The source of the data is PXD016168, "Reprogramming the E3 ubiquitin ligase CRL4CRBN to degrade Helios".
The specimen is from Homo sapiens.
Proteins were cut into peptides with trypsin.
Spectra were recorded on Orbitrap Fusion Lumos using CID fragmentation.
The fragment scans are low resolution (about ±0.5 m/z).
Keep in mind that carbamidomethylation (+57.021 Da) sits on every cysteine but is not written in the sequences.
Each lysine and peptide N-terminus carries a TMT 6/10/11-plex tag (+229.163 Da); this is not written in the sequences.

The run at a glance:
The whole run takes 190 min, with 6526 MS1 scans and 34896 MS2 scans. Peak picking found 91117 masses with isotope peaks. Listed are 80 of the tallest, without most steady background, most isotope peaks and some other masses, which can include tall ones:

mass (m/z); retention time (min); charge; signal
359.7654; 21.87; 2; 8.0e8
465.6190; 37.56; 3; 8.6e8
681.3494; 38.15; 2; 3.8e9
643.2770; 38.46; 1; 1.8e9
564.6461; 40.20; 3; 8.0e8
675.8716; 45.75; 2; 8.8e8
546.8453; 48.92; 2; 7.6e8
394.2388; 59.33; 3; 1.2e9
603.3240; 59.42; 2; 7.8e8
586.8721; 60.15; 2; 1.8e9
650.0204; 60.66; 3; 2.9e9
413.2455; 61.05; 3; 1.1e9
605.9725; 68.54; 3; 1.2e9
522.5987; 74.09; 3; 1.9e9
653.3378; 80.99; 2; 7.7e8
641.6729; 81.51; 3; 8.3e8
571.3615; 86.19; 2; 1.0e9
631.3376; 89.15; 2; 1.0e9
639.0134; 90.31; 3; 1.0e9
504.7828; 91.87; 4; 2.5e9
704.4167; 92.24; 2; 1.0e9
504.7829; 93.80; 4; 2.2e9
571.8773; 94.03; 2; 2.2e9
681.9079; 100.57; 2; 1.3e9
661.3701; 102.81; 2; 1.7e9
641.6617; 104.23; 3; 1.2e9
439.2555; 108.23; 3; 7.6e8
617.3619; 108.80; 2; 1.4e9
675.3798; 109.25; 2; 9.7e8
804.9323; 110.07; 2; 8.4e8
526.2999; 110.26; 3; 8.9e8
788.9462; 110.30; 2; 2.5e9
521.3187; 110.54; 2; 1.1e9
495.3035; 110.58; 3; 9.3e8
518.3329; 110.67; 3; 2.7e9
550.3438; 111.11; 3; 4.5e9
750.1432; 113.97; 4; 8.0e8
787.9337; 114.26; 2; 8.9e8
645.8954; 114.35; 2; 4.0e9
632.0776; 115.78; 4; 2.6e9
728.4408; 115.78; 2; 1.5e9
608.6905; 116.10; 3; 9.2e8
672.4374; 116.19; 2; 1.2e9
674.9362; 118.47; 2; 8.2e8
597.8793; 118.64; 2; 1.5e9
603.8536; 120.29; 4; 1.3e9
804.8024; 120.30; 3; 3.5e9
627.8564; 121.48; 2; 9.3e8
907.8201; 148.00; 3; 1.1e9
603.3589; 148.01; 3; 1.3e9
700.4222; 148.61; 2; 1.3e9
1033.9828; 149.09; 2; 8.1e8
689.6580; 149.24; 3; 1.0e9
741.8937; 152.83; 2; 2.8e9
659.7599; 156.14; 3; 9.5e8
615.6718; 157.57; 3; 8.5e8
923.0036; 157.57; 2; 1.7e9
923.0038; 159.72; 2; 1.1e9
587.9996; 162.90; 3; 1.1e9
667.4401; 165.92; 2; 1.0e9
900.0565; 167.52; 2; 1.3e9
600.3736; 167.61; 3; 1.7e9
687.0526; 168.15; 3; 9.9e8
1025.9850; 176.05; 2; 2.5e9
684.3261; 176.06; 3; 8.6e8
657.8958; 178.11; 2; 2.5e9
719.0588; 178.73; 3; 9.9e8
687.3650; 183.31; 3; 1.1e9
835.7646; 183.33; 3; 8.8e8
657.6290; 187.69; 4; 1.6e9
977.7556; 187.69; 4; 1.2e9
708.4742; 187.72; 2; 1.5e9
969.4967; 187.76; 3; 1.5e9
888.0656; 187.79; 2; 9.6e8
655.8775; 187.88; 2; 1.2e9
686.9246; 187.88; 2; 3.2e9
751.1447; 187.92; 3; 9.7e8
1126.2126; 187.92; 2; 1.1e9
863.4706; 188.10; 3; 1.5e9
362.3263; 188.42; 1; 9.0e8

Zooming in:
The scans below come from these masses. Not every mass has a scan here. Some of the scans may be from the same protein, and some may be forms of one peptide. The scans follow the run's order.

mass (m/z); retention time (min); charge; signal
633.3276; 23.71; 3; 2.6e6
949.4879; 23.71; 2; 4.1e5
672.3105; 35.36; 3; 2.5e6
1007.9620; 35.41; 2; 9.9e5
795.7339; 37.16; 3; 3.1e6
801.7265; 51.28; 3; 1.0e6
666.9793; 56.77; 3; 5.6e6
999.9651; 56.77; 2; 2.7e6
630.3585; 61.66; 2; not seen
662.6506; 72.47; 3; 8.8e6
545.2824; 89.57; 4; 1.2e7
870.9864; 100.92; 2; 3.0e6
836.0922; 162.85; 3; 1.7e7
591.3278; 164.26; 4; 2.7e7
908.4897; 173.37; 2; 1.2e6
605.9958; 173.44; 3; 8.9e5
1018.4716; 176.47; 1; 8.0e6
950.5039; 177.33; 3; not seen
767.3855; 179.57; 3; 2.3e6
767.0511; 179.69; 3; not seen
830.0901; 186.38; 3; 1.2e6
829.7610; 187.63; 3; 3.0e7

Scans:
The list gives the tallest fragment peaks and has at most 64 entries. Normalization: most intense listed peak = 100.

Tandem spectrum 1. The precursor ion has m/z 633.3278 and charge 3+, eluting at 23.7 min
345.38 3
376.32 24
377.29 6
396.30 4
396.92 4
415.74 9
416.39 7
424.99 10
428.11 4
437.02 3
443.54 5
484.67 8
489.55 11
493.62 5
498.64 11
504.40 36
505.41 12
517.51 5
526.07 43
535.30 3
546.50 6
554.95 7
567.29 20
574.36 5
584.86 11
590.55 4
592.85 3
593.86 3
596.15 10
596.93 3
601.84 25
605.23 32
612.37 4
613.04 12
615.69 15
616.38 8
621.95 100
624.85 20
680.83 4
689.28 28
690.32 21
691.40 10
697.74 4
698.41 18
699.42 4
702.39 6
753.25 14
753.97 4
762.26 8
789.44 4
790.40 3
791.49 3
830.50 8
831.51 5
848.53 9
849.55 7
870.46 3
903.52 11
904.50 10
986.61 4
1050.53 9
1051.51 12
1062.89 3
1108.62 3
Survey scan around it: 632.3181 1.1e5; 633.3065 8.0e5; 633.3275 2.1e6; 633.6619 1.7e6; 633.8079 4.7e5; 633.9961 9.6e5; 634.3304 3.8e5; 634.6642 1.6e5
Annotated peaks: 376.32: y1 +K, 504.40: y2 +Q, 396.30: y5 2+ +TGE, 848.53: y6 +G, 424.99: y6 2+, 498.64: y7 2+ +F, 574.36: b3 +ESQ, 702.39: b4 +Q, 789.44: b5 +S, 903.52: b6 +N, 1050.53: b7 +F, 526.07: b7 2+, 605.23: b9 2+ +GT, 616.38: y3-NH3, 830.50: y6-H2O, 415.74: y6-H2O 2+, 489.55: y7-H2O 2+, 377.29: y1 isotope, 505.41: y2 isotope
Best match: ESQQSNFGTGEQK (0.99)

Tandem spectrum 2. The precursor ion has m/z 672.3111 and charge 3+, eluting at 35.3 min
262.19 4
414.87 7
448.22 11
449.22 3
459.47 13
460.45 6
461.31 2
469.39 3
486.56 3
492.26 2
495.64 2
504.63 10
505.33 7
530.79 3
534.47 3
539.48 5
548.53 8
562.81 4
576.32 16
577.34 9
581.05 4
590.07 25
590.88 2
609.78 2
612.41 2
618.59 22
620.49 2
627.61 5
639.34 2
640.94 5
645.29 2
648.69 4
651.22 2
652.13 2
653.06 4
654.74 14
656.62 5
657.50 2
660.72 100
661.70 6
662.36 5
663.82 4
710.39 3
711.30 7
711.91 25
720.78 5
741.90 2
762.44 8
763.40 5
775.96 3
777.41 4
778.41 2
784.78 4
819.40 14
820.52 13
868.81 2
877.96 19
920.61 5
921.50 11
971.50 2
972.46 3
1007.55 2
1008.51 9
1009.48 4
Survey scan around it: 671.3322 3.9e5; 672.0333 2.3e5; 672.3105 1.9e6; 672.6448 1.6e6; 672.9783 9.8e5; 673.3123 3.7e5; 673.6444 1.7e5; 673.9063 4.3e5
Annotated peaks: 262.19: y2 +SR, 448.22: y3 +W, 576.32: y4 +Q, 819.40: y7 +GSV, 920.61: y8 +T, 1007.55: y9 +S, 504.63: y9 2+, 492.26: b2 +M(ox)D, 777.41: b5 +PST, 1008.51: b7 +CA, 548.53: b8 2+ +S, 590.07: b9-H2O 2+, 618.59: b10-H2O 2+, 449.22: y3 isotope, 778.41: b5 isotope, 1009.48: b7 isotope
Best match: M(ox)DPSTCASTGSVQWSR (0.99)

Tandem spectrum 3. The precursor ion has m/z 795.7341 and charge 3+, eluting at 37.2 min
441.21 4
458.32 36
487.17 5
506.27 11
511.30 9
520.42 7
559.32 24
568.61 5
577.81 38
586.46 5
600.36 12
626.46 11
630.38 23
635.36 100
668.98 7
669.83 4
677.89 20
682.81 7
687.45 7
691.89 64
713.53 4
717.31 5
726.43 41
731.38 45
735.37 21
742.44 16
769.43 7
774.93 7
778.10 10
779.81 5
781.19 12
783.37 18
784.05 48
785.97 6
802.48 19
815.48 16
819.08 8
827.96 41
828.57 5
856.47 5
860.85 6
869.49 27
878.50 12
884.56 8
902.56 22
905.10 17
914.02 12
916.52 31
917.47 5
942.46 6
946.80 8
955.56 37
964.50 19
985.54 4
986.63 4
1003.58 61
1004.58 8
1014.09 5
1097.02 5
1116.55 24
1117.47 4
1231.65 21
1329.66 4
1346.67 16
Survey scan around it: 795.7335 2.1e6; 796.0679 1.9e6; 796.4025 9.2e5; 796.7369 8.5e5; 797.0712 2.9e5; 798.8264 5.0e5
Annotated peaks: 458.32: y4, 559.32: y5 +T, 630.38: y6 +A, 731.38: y7 +T, 802.48: y8 +A, 916.52: y9 +N, 1003.58: y10 +S, 1116.55: y11 +L, 1231.65: y12 +D, 1346.67: y13 +D, 742.44: y14 2+ +H, 785.97: y15 2+ +S, 1014.09: y20 2+, 487.17: b3 +EAG, 600.36: b4 +L, 687.45: b5 +S, 815.48: b6 +Q, 902.56: b7 +S, 520.42: b8 2+ +H, 577.81: b9 2+ +D, 635.36: b10 2+ +D, 691.89: b11 2+ +L, 735.37: b12 2+ +S, 827.96: b14 2+ +NA, 878.50: b15 2+ +T, 914.02: b16 2+ +A, 964.50: b17 2+ +T, 441.21: y4-NH3, 985.54: y10-H2O, 1329.66: y13-NH3, 626.46: b10-H2O 2+, 726.43: b12-H2O 2+, 783.37: b13-H2O 2+, 819.08: b14-H2O 2+, 869.49: b15-H2O 2+, 905.10: b16-H2O 2+, 955.56: b17-H2O 2+, 1097.02: b20-H2O 2+, 884.56: y17-H2O 2+ or b7-H2O, 917.47: y9 isotope, 1004.58: y10 isotope, 1117.47: y11 isotope
Best match: EAGLSQSHDDLSNATATPSVR (0.99)

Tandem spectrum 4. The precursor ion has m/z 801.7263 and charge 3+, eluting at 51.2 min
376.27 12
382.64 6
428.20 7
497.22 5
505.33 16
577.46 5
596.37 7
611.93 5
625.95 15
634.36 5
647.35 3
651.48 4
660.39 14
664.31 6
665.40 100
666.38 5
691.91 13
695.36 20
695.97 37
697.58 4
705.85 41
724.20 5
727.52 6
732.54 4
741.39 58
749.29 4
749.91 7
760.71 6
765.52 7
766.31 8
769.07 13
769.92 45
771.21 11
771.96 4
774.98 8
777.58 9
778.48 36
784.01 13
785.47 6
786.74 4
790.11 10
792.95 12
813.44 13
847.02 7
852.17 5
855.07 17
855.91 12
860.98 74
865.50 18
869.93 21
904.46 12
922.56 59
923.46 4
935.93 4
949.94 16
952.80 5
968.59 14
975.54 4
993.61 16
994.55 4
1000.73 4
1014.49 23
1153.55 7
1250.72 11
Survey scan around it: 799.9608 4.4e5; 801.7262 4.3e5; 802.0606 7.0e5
Annotated peaks: 376.27: y1 +K, 505.33: y2 +E, 665.40: y3 +C, 778.48: y4 +I, 865.50: y5 +S, 922.56: y6 +G, 993.61: y7 +A, 1153.55: y8 +C, 577.46: y8 2+, 774.98: y12 2+, 855.07: y13 2+ +C, 904.46: y14 2+ +V, 596.37: b3 +HTQ, 695.36: b4 +V, 968.59: b6 +CI, 1250.72: b9 +N(-nh3)GQ, 625.95: b9 2+, 705.85: b10 2+ +C, 741.39: b11 2+ +A, 769.92: b12 2+ +G, 813.44: b13 2+ +S, 869.93: b14 2+ +I, 949.94: b15 2+ +C, 1014.49: b16 2+ +E, 647.35: y3-H2O, 975.54: y7-H2O, 860.98: b14-H2O 2+, 666.38: y3 isotope, 923.46: y6 isotope, 994.55: y7 isotope
Best match: HTQVCIN(-nh3)GQCAGSICEK (0.60); or HTQVCINGQ(-nh3)CAGSICEK (0.15)

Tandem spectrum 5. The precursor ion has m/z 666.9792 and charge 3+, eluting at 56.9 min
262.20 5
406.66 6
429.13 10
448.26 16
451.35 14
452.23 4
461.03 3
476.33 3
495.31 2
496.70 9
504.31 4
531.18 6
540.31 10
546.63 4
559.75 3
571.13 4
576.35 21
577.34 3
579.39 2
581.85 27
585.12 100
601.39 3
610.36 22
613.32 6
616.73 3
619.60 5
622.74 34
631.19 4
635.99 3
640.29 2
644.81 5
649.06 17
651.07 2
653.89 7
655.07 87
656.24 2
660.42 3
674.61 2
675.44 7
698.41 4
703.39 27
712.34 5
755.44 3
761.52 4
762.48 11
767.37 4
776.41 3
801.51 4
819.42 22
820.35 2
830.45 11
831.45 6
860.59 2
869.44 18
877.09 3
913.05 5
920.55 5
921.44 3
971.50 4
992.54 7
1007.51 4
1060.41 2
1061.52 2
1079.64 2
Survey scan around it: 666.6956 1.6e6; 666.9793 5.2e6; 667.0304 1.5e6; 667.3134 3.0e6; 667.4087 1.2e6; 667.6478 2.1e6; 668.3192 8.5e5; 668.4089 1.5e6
Relative to scan 2, this peptide measures about 16.00 Da lighter. The peaks in common include scan 2's y2, y3, y4, y7, y8, y9 and y9 2+. Shifted by that mass: scan 2's b2 to 476.33, b5 to 761.52, b7 to 992.54.
Annotated peaks: 262.20: y2 +SR, 448.26: y3 +W, 576.35: y4 +Q, 675.44: y5 +V, 762.48: y6 +S, 819.42: y7 +G, 920.55: y8 +T, 1007.51: y9 +S, 504.31: y9 2+, 476.33: b2 +MD, 660.42: b4 +PS, 761.52: b5 +T, 992.54: b7 +CA, 496.70: b7 2+, 1079.64: b8 +S, 776.41: b13 2+, 869.44: b14 2+ +W, 913.05: b15 2+ +S, 801.51: y7-H2O, 581.85: b9-H2O 2+, 610.36: b10-H2O 2+, 703.39: b12-H2O 2+, 577.34: y4 isotope, 820.35: y7 isotope
Best match: MDPSTCASTGSVQWSR (0.99)

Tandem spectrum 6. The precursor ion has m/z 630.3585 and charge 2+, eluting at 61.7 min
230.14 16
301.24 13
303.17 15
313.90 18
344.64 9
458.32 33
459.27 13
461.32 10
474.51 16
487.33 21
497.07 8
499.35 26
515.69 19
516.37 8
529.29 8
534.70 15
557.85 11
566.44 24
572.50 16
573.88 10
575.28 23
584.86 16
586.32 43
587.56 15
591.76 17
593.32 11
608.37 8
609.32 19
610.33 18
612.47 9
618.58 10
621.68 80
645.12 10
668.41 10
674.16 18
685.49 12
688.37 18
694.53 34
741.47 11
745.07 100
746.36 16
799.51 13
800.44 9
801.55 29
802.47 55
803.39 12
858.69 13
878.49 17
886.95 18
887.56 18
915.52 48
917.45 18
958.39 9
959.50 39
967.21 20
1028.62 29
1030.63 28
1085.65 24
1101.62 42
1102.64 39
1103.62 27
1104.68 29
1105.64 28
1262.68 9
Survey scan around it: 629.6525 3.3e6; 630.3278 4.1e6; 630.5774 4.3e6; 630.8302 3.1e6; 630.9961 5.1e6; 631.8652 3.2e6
Annotated peaks: 458.32: y4, 572.50: y5 +N, 685.49: y6 +L, 799.51: y7 +N, 959.50: y8 +C, 301.24: b1 +A, 461.32: b2 +C, 575.28: b3 +N, 688.37: b4 +L, 802.47: b5 +N, 915.52: b6 +L, 1028.62: b7 +I, 1085.65: b8 +G, 668.41: y6-NH3, 887.56: a6, 621.68: parent-H2O 2+, 459.27: y4 isotope, 803.39: b5 isotope
Best match: ACNLNLIGR (0.99)

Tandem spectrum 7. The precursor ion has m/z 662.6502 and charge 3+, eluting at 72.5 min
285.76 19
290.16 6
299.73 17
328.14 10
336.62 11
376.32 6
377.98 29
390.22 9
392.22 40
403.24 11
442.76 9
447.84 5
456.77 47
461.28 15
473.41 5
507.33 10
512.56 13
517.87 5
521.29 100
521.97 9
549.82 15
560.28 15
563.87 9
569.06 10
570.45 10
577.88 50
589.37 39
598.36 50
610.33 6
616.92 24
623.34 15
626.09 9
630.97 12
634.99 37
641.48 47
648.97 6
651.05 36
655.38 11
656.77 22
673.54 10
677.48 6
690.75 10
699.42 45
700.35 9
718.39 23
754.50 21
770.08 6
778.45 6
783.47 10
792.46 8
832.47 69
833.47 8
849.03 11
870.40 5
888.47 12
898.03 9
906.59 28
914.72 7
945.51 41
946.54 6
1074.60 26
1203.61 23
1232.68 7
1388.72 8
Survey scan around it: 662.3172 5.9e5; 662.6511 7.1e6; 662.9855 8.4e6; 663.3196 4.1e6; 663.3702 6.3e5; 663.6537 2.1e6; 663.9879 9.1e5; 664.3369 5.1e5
Annotated peaks: 290.16: y2 +DR, 403.24: y3 +L, 589.37: y4 +W, 718.39: y5 +E, 832.47: y6 +N, 945.51: y7 +L, 473.41: y7 2+, 1074.60: y8 +E, 1203.61: y9 +E, 1388.72: y11 +GQ, 390.22: b1 +C, 461.28: b2 +A, 598.36: b3 +H, 299.73: b3 2+, 655.38: b4 +G, 328.14: b4 2+, 783.47: b5 +Q, 392.22: b5 2+, 456.77: b6 2+ +E, 521.29: b7 2+ +E, 577.88: b8 2+ +L, 634.99: b9 2+ +N, 699.42: b10 2+ +E, 792.46: b11 2+ +W, 849.03: b12 2+ +L, 906.59: b13 2+ +D, 754.50: y12-H2O 2+, 569.06: b8-H2O 2+, 626.09: b9-H2O 2+, 570.45: a3, 656.77: parent-H2O 3+, 833.47: y6 isotope, 946.54: y7 isotope
Best match: CAHGQEELNEWLDR (0.99)

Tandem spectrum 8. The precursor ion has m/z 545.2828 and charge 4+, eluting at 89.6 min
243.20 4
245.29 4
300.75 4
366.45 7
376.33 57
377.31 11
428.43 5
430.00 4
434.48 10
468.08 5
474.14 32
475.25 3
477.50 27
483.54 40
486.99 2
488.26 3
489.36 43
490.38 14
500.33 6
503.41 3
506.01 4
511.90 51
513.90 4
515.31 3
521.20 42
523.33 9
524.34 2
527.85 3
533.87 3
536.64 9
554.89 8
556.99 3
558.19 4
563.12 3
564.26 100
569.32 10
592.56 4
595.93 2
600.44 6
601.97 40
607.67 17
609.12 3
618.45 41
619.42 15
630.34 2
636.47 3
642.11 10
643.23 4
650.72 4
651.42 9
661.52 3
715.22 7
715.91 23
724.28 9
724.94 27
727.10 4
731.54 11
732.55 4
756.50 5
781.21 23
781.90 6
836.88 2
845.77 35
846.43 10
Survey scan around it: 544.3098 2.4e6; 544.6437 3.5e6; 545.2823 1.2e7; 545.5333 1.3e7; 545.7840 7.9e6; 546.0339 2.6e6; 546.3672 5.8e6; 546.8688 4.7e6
Annotated peaks: 376.33: y1 +K, 489.36: y2 +L, 618.45: y3 +E, 731.54: y4 +I, 569.32: y12 3+, 474.14: b2 +ED, 434.48: b9 3+, 724.28: b10 2+ +F, 781.21: b11 2+ +I, 521.20: b11 3+, 845.77: b12 2+ +E, 564.26: b12 3+, 601.97: b13 3+ +L, 600.44: y3-H2O, 642.11: b9-H2O 2+, 483.54: b10 3+ or y6 2+, 607.67: y13 3+ or b8 2+, 377.31: y1 isotope, 475.25: b2 isotope, 490.38: y2 isotope, 619.42: y3 isotope, 732.55: y4 isotope
Best match: EDSCHFAHSFIELK (0.99)

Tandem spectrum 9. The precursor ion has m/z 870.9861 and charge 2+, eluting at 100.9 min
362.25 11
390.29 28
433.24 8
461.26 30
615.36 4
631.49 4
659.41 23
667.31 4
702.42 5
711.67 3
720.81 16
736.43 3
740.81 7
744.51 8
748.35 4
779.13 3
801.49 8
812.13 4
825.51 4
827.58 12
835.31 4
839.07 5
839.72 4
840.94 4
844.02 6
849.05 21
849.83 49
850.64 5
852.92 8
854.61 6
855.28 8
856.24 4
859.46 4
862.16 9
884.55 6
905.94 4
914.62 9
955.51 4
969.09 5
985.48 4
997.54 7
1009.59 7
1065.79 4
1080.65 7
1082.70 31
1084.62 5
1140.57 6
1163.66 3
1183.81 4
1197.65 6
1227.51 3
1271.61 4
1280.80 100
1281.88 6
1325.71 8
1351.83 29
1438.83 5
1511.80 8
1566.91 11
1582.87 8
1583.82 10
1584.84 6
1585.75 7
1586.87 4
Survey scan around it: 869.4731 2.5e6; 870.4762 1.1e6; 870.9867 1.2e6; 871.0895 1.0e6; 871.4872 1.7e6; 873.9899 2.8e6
Annotated peaks: 744.51: y6, 914.62: y8 +GL, 1082.70: y10 +PA, 1183.81: y11 +T, 1280.80: y12 +P, 1351.83: y13 +A, 390.29: b1 +C, 461.26: b2 +A, 659.41: b4 +PT, 827.58: b6 +PA, 884.55: b7 +G, 997.54: b8 +L, 1084.62: b9 +S, 1197.65: b10 +L, 1325.71: b11 +Q, 1438.83: b12 +L, 1566.91: b13 +Q, 362.25: a1, 433.24: a2, 631.49: a4, 862.16: parent-H2O 2+, 1281.88: y12 isotope
Best match: CAPTPAGLSLQLQR (0.99)

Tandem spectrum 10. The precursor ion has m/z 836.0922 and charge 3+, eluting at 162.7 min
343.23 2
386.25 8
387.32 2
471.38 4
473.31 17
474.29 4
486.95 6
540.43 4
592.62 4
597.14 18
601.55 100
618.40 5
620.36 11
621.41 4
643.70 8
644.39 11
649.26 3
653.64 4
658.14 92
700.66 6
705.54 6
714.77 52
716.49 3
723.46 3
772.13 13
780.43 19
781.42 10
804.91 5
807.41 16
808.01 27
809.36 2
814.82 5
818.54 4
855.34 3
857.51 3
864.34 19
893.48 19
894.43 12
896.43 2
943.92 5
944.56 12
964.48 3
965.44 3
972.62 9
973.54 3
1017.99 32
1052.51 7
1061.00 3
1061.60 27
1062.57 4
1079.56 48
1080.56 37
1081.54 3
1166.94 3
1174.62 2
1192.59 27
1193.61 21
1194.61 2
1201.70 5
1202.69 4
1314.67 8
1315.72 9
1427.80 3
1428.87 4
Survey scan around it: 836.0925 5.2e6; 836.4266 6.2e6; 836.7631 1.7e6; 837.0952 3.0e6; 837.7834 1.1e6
Annotated peaks: 386.25: y3 +PNR, 473.31: y4 +S, 620.36: y5 +F, 780.43: y6 +C, 893.48: y7 +L, 964.48: y8 +A, 1079.56: y9 +N(deam), 540.43: y9 2+, 1192.59: y10 +I, 597.14: y10 2+, 857.51: b5, 972.62: b6 +D, 486.95: b6 2+, 1201.70: b9 +GGD, 601.55: b9 2+, 1314.67: b10 +I, 658.14: b10 2+, 1427.80: b11 +I, 714.77: b11 2+, 772.13: b12 2+ +N(deam), 807.41: b13 2+ +A, 864.34: b14 2+ +L, 1017.99: b16 2+ +CF, 1061.00: b17 2+ +S, 1174.62: y10-H2O, 644.39: y11-H2O 2+, 705.54: b11-H2O 2+, 716.49: a4, 387.32: y3 isotope, 474.29: y4 isotope, 621.41: y5 isotope, 781.42: y6 isotope, 894.43: y7 isotope, 973.54: b6 isotope, 1080.56: y9 isotope, 1193.61: y10 isotope, 1202.69: b9 isotope
Best match: HLYTLDGGDIIN(deam)ALCFSPNR (0.98)

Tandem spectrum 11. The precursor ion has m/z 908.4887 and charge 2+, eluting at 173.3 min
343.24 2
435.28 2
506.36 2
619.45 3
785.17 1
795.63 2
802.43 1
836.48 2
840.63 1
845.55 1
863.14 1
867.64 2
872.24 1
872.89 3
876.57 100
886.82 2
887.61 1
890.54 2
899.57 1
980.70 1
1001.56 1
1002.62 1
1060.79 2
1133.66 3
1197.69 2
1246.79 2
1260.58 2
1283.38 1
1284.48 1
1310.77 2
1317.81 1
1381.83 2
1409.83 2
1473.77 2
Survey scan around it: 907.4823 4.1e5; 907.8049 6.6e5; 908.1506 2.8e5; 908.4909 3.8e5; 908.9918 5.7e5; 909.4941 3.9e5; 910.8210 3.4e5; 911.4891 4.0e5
Annotated peaks: 435.28: y3 +PYR, 1473.77: y12, 1381.83: b10
Best match: LYIM(ox)TLGCLAPYR (0.90)

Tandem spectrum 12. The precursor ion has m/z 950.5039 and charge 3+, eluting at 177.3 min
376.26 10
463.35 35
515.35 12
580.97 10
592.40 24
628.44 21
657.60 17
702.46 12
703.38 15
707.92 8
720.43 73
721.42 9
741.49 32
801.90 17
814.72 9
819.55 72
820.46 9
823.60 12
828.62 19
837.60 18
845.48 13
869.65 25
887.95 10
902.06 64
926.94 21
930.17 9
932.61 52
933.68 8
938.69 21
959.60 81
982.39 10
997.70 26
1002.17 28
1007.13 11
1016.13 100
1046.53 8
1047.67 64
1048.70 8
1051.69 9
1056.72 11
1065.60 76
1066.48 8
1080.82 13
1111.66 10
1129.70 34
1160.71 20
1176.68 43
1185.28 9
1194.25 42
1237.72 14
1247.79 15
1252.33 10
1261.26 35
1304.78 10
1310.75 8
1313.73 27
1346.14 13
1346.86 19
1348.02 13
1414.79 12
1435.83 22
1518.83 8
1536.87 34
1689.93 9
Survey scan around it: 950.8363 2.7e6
Annotated peaks: 376.26: y1 +K, 463.35: y2 +S, 592.40: y3 +E, 720.43: y4 +Q, 819.55: y5 +V, 932.61: y6 +I, 1047.67: y7 +D, 1176.68: y8 +E, 1313.73: y9 +H, 657.60: y9 2+, 1414.79: y10 +T, 707.92: y10 2+, 801.90: y12 2+ +GM, 1689.93: y13 +S, 845.48: y13 2+, 926.94: y14 2+ +Y, 1111.66: y17 2+ +LQQ, 1261.26: y19 2+ +WL, 515.35: b2 +VW, 628.44: b3 +L, 741.49: b4 +L, 869.65: b5 +Q, 997.70: b6 +Q, 1160.71: b7 +Y, 1247.79: b8 +S, 1304.78: b9 +G, 1435.83: b10 +M, 1536.87: b11 +T, 837.60: b12 2+ +H, 902.06: b13 2+ +E, 959.60: b14 2+ +D, 1016.13: b15 2+ +I, 1065.60: b16 2+ +V, 1129.70: b17 2+ +Q, 1194.25: b18 2+ +E, 1237.72: b19 2+ +S, 702.46: y4-H2O, 703.38: y4-NH3, 1252.33: y19-H2O 2+, 1518.83: b11-H2O, 828.62: b12-H2O 2+, 1007.13: b15-H2O 2+, 1056.72: b16-H2O 2+, 1185.28: b18-H2O 2+, 721.42: y4 isotope, 820.46: y5 isotope, 933.68: y6 isotope, 1048.70: y7 isotope
Best match: VWLLQQYSGMTHEDIVQESK (0.99)

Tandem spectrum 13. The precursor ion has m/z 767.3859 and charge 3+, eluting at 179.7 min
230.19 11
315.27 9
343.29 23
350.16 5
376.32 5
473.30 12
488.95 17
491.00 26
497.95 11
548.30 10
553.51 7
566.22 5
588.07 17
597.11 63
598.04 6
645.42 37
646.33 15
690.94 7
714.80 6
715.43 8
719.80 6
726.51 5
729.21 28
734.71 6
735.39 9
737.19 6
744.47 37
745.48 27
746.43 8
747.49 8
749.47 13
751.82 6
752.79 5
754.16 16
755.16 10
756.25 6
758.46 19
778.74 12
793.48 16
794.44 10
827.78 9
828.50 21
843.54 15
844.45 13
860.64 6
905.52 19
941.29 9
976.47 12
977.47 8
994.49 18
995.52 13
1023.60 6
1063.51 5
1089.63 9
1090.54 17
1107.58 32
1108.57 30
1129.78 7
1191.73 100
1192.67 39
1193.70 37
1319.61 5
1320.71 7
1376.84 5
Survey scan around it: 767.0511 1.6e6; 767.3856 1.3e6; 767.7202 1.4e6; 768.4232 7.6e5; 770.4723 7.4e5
Annotated peaks: 548.30: y4, 645.42: y5 +P, 744.47: y6 +V, 843.54: y7 +V, 491.00: y8 2+ +H, 597.11: y10 2+ +PD, 754.16: y13 2+ +NSI, 793.48: b4, 994.49: b6 +NS, 497.95: b6 2+, 1107.58: b7 +I, 1319.61: b9 +PD, 729.21: b10 2+ +H, 778.74: b11 2+ +V, 827.78: b12 2+ +V, 941.29: b14 2+ +PE, 726.51: y6-H2O, 588.07: y10-H2O 2+, 976.47: b6-H2O, 1089.63: b7-H2O, 1090.54: b7-NH3, 719.80: b10-H2O 2+, 646.33: y5 isotope, 794.44: b4 isotope, 995.52: b6 isotope
Best match: DFWDNSIPDHVVPEMLR picked at isotope +1 (0.99)

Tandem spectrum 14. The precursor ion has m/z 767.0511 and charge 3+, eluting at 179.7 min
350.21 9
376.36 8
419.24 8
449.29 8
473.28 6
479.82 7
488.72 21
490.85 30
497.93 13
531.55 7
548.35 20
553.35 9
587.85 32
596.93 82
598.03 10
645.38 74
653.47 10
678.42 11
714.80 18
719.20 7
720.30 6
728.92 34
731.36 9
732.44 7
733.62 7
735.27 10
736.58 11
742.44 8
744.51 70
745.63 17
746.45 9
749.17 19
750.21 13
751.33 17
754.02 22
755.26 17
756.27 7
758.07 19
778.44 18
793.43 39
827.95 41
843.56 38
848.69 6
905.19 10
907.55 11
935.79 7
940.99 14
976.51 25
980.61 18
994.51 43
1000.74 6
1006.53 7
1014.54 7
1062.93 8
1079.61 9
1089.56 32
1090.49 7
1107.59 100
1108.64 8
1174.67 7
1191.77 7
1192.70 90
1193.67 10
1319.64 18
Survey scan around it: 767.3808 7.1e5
Annotated peaks: 419.24: y3 +MLR, 548.35: y4 +E, 645.38: y5 +P, 744.51: y6 +V, 843.56: y7 +V, 980.61: y8 +H, 490.85: y8 2+, 1192.70: y10 +PD, 596.93: y10 2+, 653.47: y11 2+ +I, 754.02: y13 2+ +NS, 678.42: b3 +DFW, 793.43: b4 +D, 907.55: b5 +N, 994.51: b6 +S, 497.93: b6 2+, 1107.59: b7 +I, 1319.64: b9 +PD, 728.92: b10 2+ +H, 778.44: b11 2+ +V, 827.95: b12 2+ +V, 940.99: b14 2+ +PE, 1006.53: b15 2+ +M, 1062.93: b16 2+ +L, 1174.67: y10-H2O, 587.85: y10-H2O 2+, 976.51: b6-H2O, 1089.56: b7-H2O, 1079.61: a7, 745.63: y6 isotope, 1108.64: b7 isotope, 1193.67: y10 isotope
Best match: DFWDNSIPDHVVPEMLR (0.99)

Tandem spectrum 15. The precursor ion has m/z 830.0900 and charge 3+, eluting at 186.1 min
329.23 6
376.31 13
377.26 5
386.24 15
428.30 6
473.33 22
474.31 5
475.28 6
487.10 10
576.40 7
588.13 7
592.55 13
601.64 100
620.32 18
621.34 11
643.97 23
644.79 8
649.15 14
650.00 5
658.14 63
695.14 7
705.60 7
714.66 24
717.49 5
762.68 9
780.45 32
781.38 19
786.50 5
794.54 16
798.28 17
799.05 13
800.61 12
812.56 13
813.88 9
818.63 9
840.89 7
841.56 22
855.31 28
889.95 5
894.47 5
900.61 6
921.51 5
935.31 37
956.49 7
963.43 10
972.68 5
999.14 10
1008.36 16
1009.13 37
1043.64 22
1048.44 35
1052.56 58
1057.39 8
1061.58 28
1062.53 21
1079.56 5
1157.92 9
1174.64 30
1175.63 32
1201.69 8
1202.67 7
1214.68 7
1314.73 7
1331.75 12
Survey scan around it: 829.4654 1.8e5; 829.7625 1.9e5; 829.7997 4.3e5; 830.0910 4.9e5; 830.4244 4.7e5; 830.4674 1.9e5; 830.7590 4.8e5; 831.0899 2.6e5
Against scan 10, the neutral mass is about 18.01 Da lighter. The peaks in common include scan 10's b9 2+, b10, b10 2+, b11 2+, y3, y4, y5 and y6. Moved by the same mass, divided by the ion's charge: scan 10's b14 2+ to 855.31, y9 to 1061.58, y10 to 1174.64, y10 2+ to 588.13.
Annotated peaks: 386.24: y3 +PNR, 473.33: y4 +S, 620.32: y5 +F, 780.45: y6 +C, 1061.58: y9 +N(-nh3)AL, 1174.64: y10 +I, 588.13: y10 2+, 972.68: b6, 487.10: b6 2+, 1201.69: b9 +GGD, 601.64: b9 2+, 1314.73: b10 +I, 658.14: b10 2+, 714.66: b11 2+ +I, 855.31: b14 2+ +N(-nh3)AL, 935.31: b15 2+ +C, 1157.92: b19 2+, 649.15: b10-H2O 2+, 705.60: b11-H2O 2+, 474.31: y4 isotope, 781.38: y6 isotope, 1062.53: y9 isotope
Best match: HLYTLDGGDIIN(-nh3)ALCFSPNR (0.75)

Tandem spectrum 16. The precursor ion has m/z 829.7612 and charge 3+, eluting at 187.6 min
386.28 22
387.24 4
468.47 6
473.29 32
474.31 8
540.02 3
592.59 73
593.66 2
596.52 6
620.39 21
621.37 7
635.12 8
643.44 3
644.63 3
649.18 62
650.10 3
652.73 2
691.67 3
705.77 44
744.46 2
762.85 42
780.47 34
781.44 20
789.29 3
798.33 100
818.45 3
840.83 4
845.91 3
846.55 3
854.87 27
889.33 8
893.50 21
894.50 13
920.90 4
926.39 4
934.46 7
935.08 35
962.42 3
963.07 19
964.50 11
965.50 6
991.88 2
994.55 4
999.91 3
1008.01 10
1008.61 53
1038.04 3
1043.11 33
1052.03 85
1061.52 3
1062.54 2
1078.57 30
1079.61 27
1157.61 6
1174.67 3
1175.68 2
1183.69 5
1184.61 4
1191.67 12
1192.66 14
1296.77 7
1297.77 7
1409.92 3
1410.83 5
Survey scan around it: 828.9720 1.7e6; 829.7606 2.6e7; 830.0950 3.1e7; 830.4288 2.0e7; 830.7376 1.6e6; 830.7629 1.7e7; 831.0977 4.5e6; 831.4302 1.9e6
Against scan 10, the neutral mass is about 18.99 Da lighter. Recurring here: that scan's y3, y4, y5, y6, y7 and y8. Moved by the same mass, divided by the ion's charge: that scan's b11 2+ to 705.77, b12 2+ to 762.85, b13 2+ to 798.33, b14 2+ to 854.87, b16 2+ to 1008.01.
Annotated peaks: 386.28: y3 +PNR, 473.29: y4 +S, 620.39: y5 +F, 780.47: y6 +C, 893.50: y7 +L, 964.50: y8 +A, 1078.57: y9 +N, 1191.67: y10 +I, 596.52: y10 2+, 643.44: b3 +HLY, 744.46: b4 +T, 1183.69: b9, 592.59: b9 2+, 1296.77: b10 +I, 649.18: b10 2+, 1409.92: b11 +I, 705.77: b11 2+, 762.85: b12 2+ +N, 798.33: b13 2+ +A, 854.87: b14 2+ +L, 934.46: b15 2+ +C, 1008.01: b16 2+ +F, 1174.67: y10-NH3, 387.24: y3 isotope, 474.31: y4 isotope, 621.37: y5 isotope, 781.44: y6 isotope, 894.50: y7 isotope, 965.50: y8 isotope, 1175.68: y10-NH3 isotope, 1184.61: b9 isotope
Best match: HLYTLD(-h2o)GGDIINALCFSPNR (0.55); or HLYTLDGGD(-h2o)IINALCFSPNR (0.25); or HLYT(-h2o)LDGGDIINALCFSPNR (0.10)

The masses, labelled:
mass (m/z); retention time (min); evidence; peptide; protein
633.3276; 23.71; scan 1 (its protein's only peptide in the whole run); ESQQSNFGTGEQK; AFF4 (rests on one peptide)
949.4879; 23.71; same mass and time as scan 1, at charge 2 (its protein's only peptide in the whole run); ESQQSNFGTGEQK; AFF4 (rests on one peptide)
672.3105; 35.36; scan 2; M(ox)DPSTCASTGSVQWSR; ADAM10
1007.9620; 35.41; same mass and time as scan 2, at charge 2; M(ox)DPSTCASTGSVQWSR; ADAM10
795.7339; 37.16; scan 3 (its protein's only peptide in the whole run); EAGLSQSHDDLSNATATPSVR; C2CD2L (rests on one peptide)
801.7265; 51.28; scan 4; HTQVCIN(-nh3)GQCAGSICEK (uncertain); ADAM10, if the peptide is right
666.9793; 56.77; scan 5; MDPSTCASTGSVQWSR; ADAM10
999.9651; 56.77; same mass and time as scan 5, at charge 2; MDPSTCASTGSVQWSR; ADAM10
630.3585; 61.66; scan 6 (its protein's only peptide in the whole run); ACNLNLIGR; CRBN (rests on one peptide)
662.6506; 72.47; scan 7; CAHGQEELNEWLDR; ZC3H7B
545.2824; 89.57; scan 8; EDSCHFAHSFIELK; ZC3H7B
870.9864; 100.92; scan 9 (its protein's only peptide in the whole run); CAPTPAGLSLQLQR; DALRD3 (rests on one peptide)
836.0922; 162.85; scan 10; HLYTLDGGDIIN(deam)ALCFSPNR; RACK1
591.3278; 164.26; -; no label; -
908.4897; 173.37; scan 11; LYIM(ox)TLGCLAPYR; NAA50
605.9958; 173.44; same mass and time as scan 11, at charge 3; LYIM(ox)TLGCLAPYR; NAA50
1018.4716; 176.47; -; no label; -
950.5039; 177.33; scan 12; VWLLQQYSGMTHEDIVQESK; ZC3H7B
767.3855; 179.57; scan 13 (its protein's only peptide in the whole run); DFWDNSIPDHVVPEMLR picked at isotope +1; TDRD9 (rests on one peptide)
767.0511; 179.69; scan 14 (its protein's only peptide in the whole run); DFWDNSIPDHVVPEMLR; TDRD9 (rests on one peptide)
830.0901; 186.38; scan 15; HLYTLDGGDIIN(-nh3)ALCFSPNR (uncertain); RACK1, if the peptide is right
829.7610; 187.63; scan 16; HLYTLD(-h2o)GGDIINALCFSPNR (site uncertain); RACK1

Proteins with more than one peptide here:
- Scans 7, 8 and 12: 3 peptides of Zinc finger CCCH domain-containing protein 7B (ZC3H7B, Q9UGR2). These scans cover residues 628-661 and 909-922 of its 977 residues.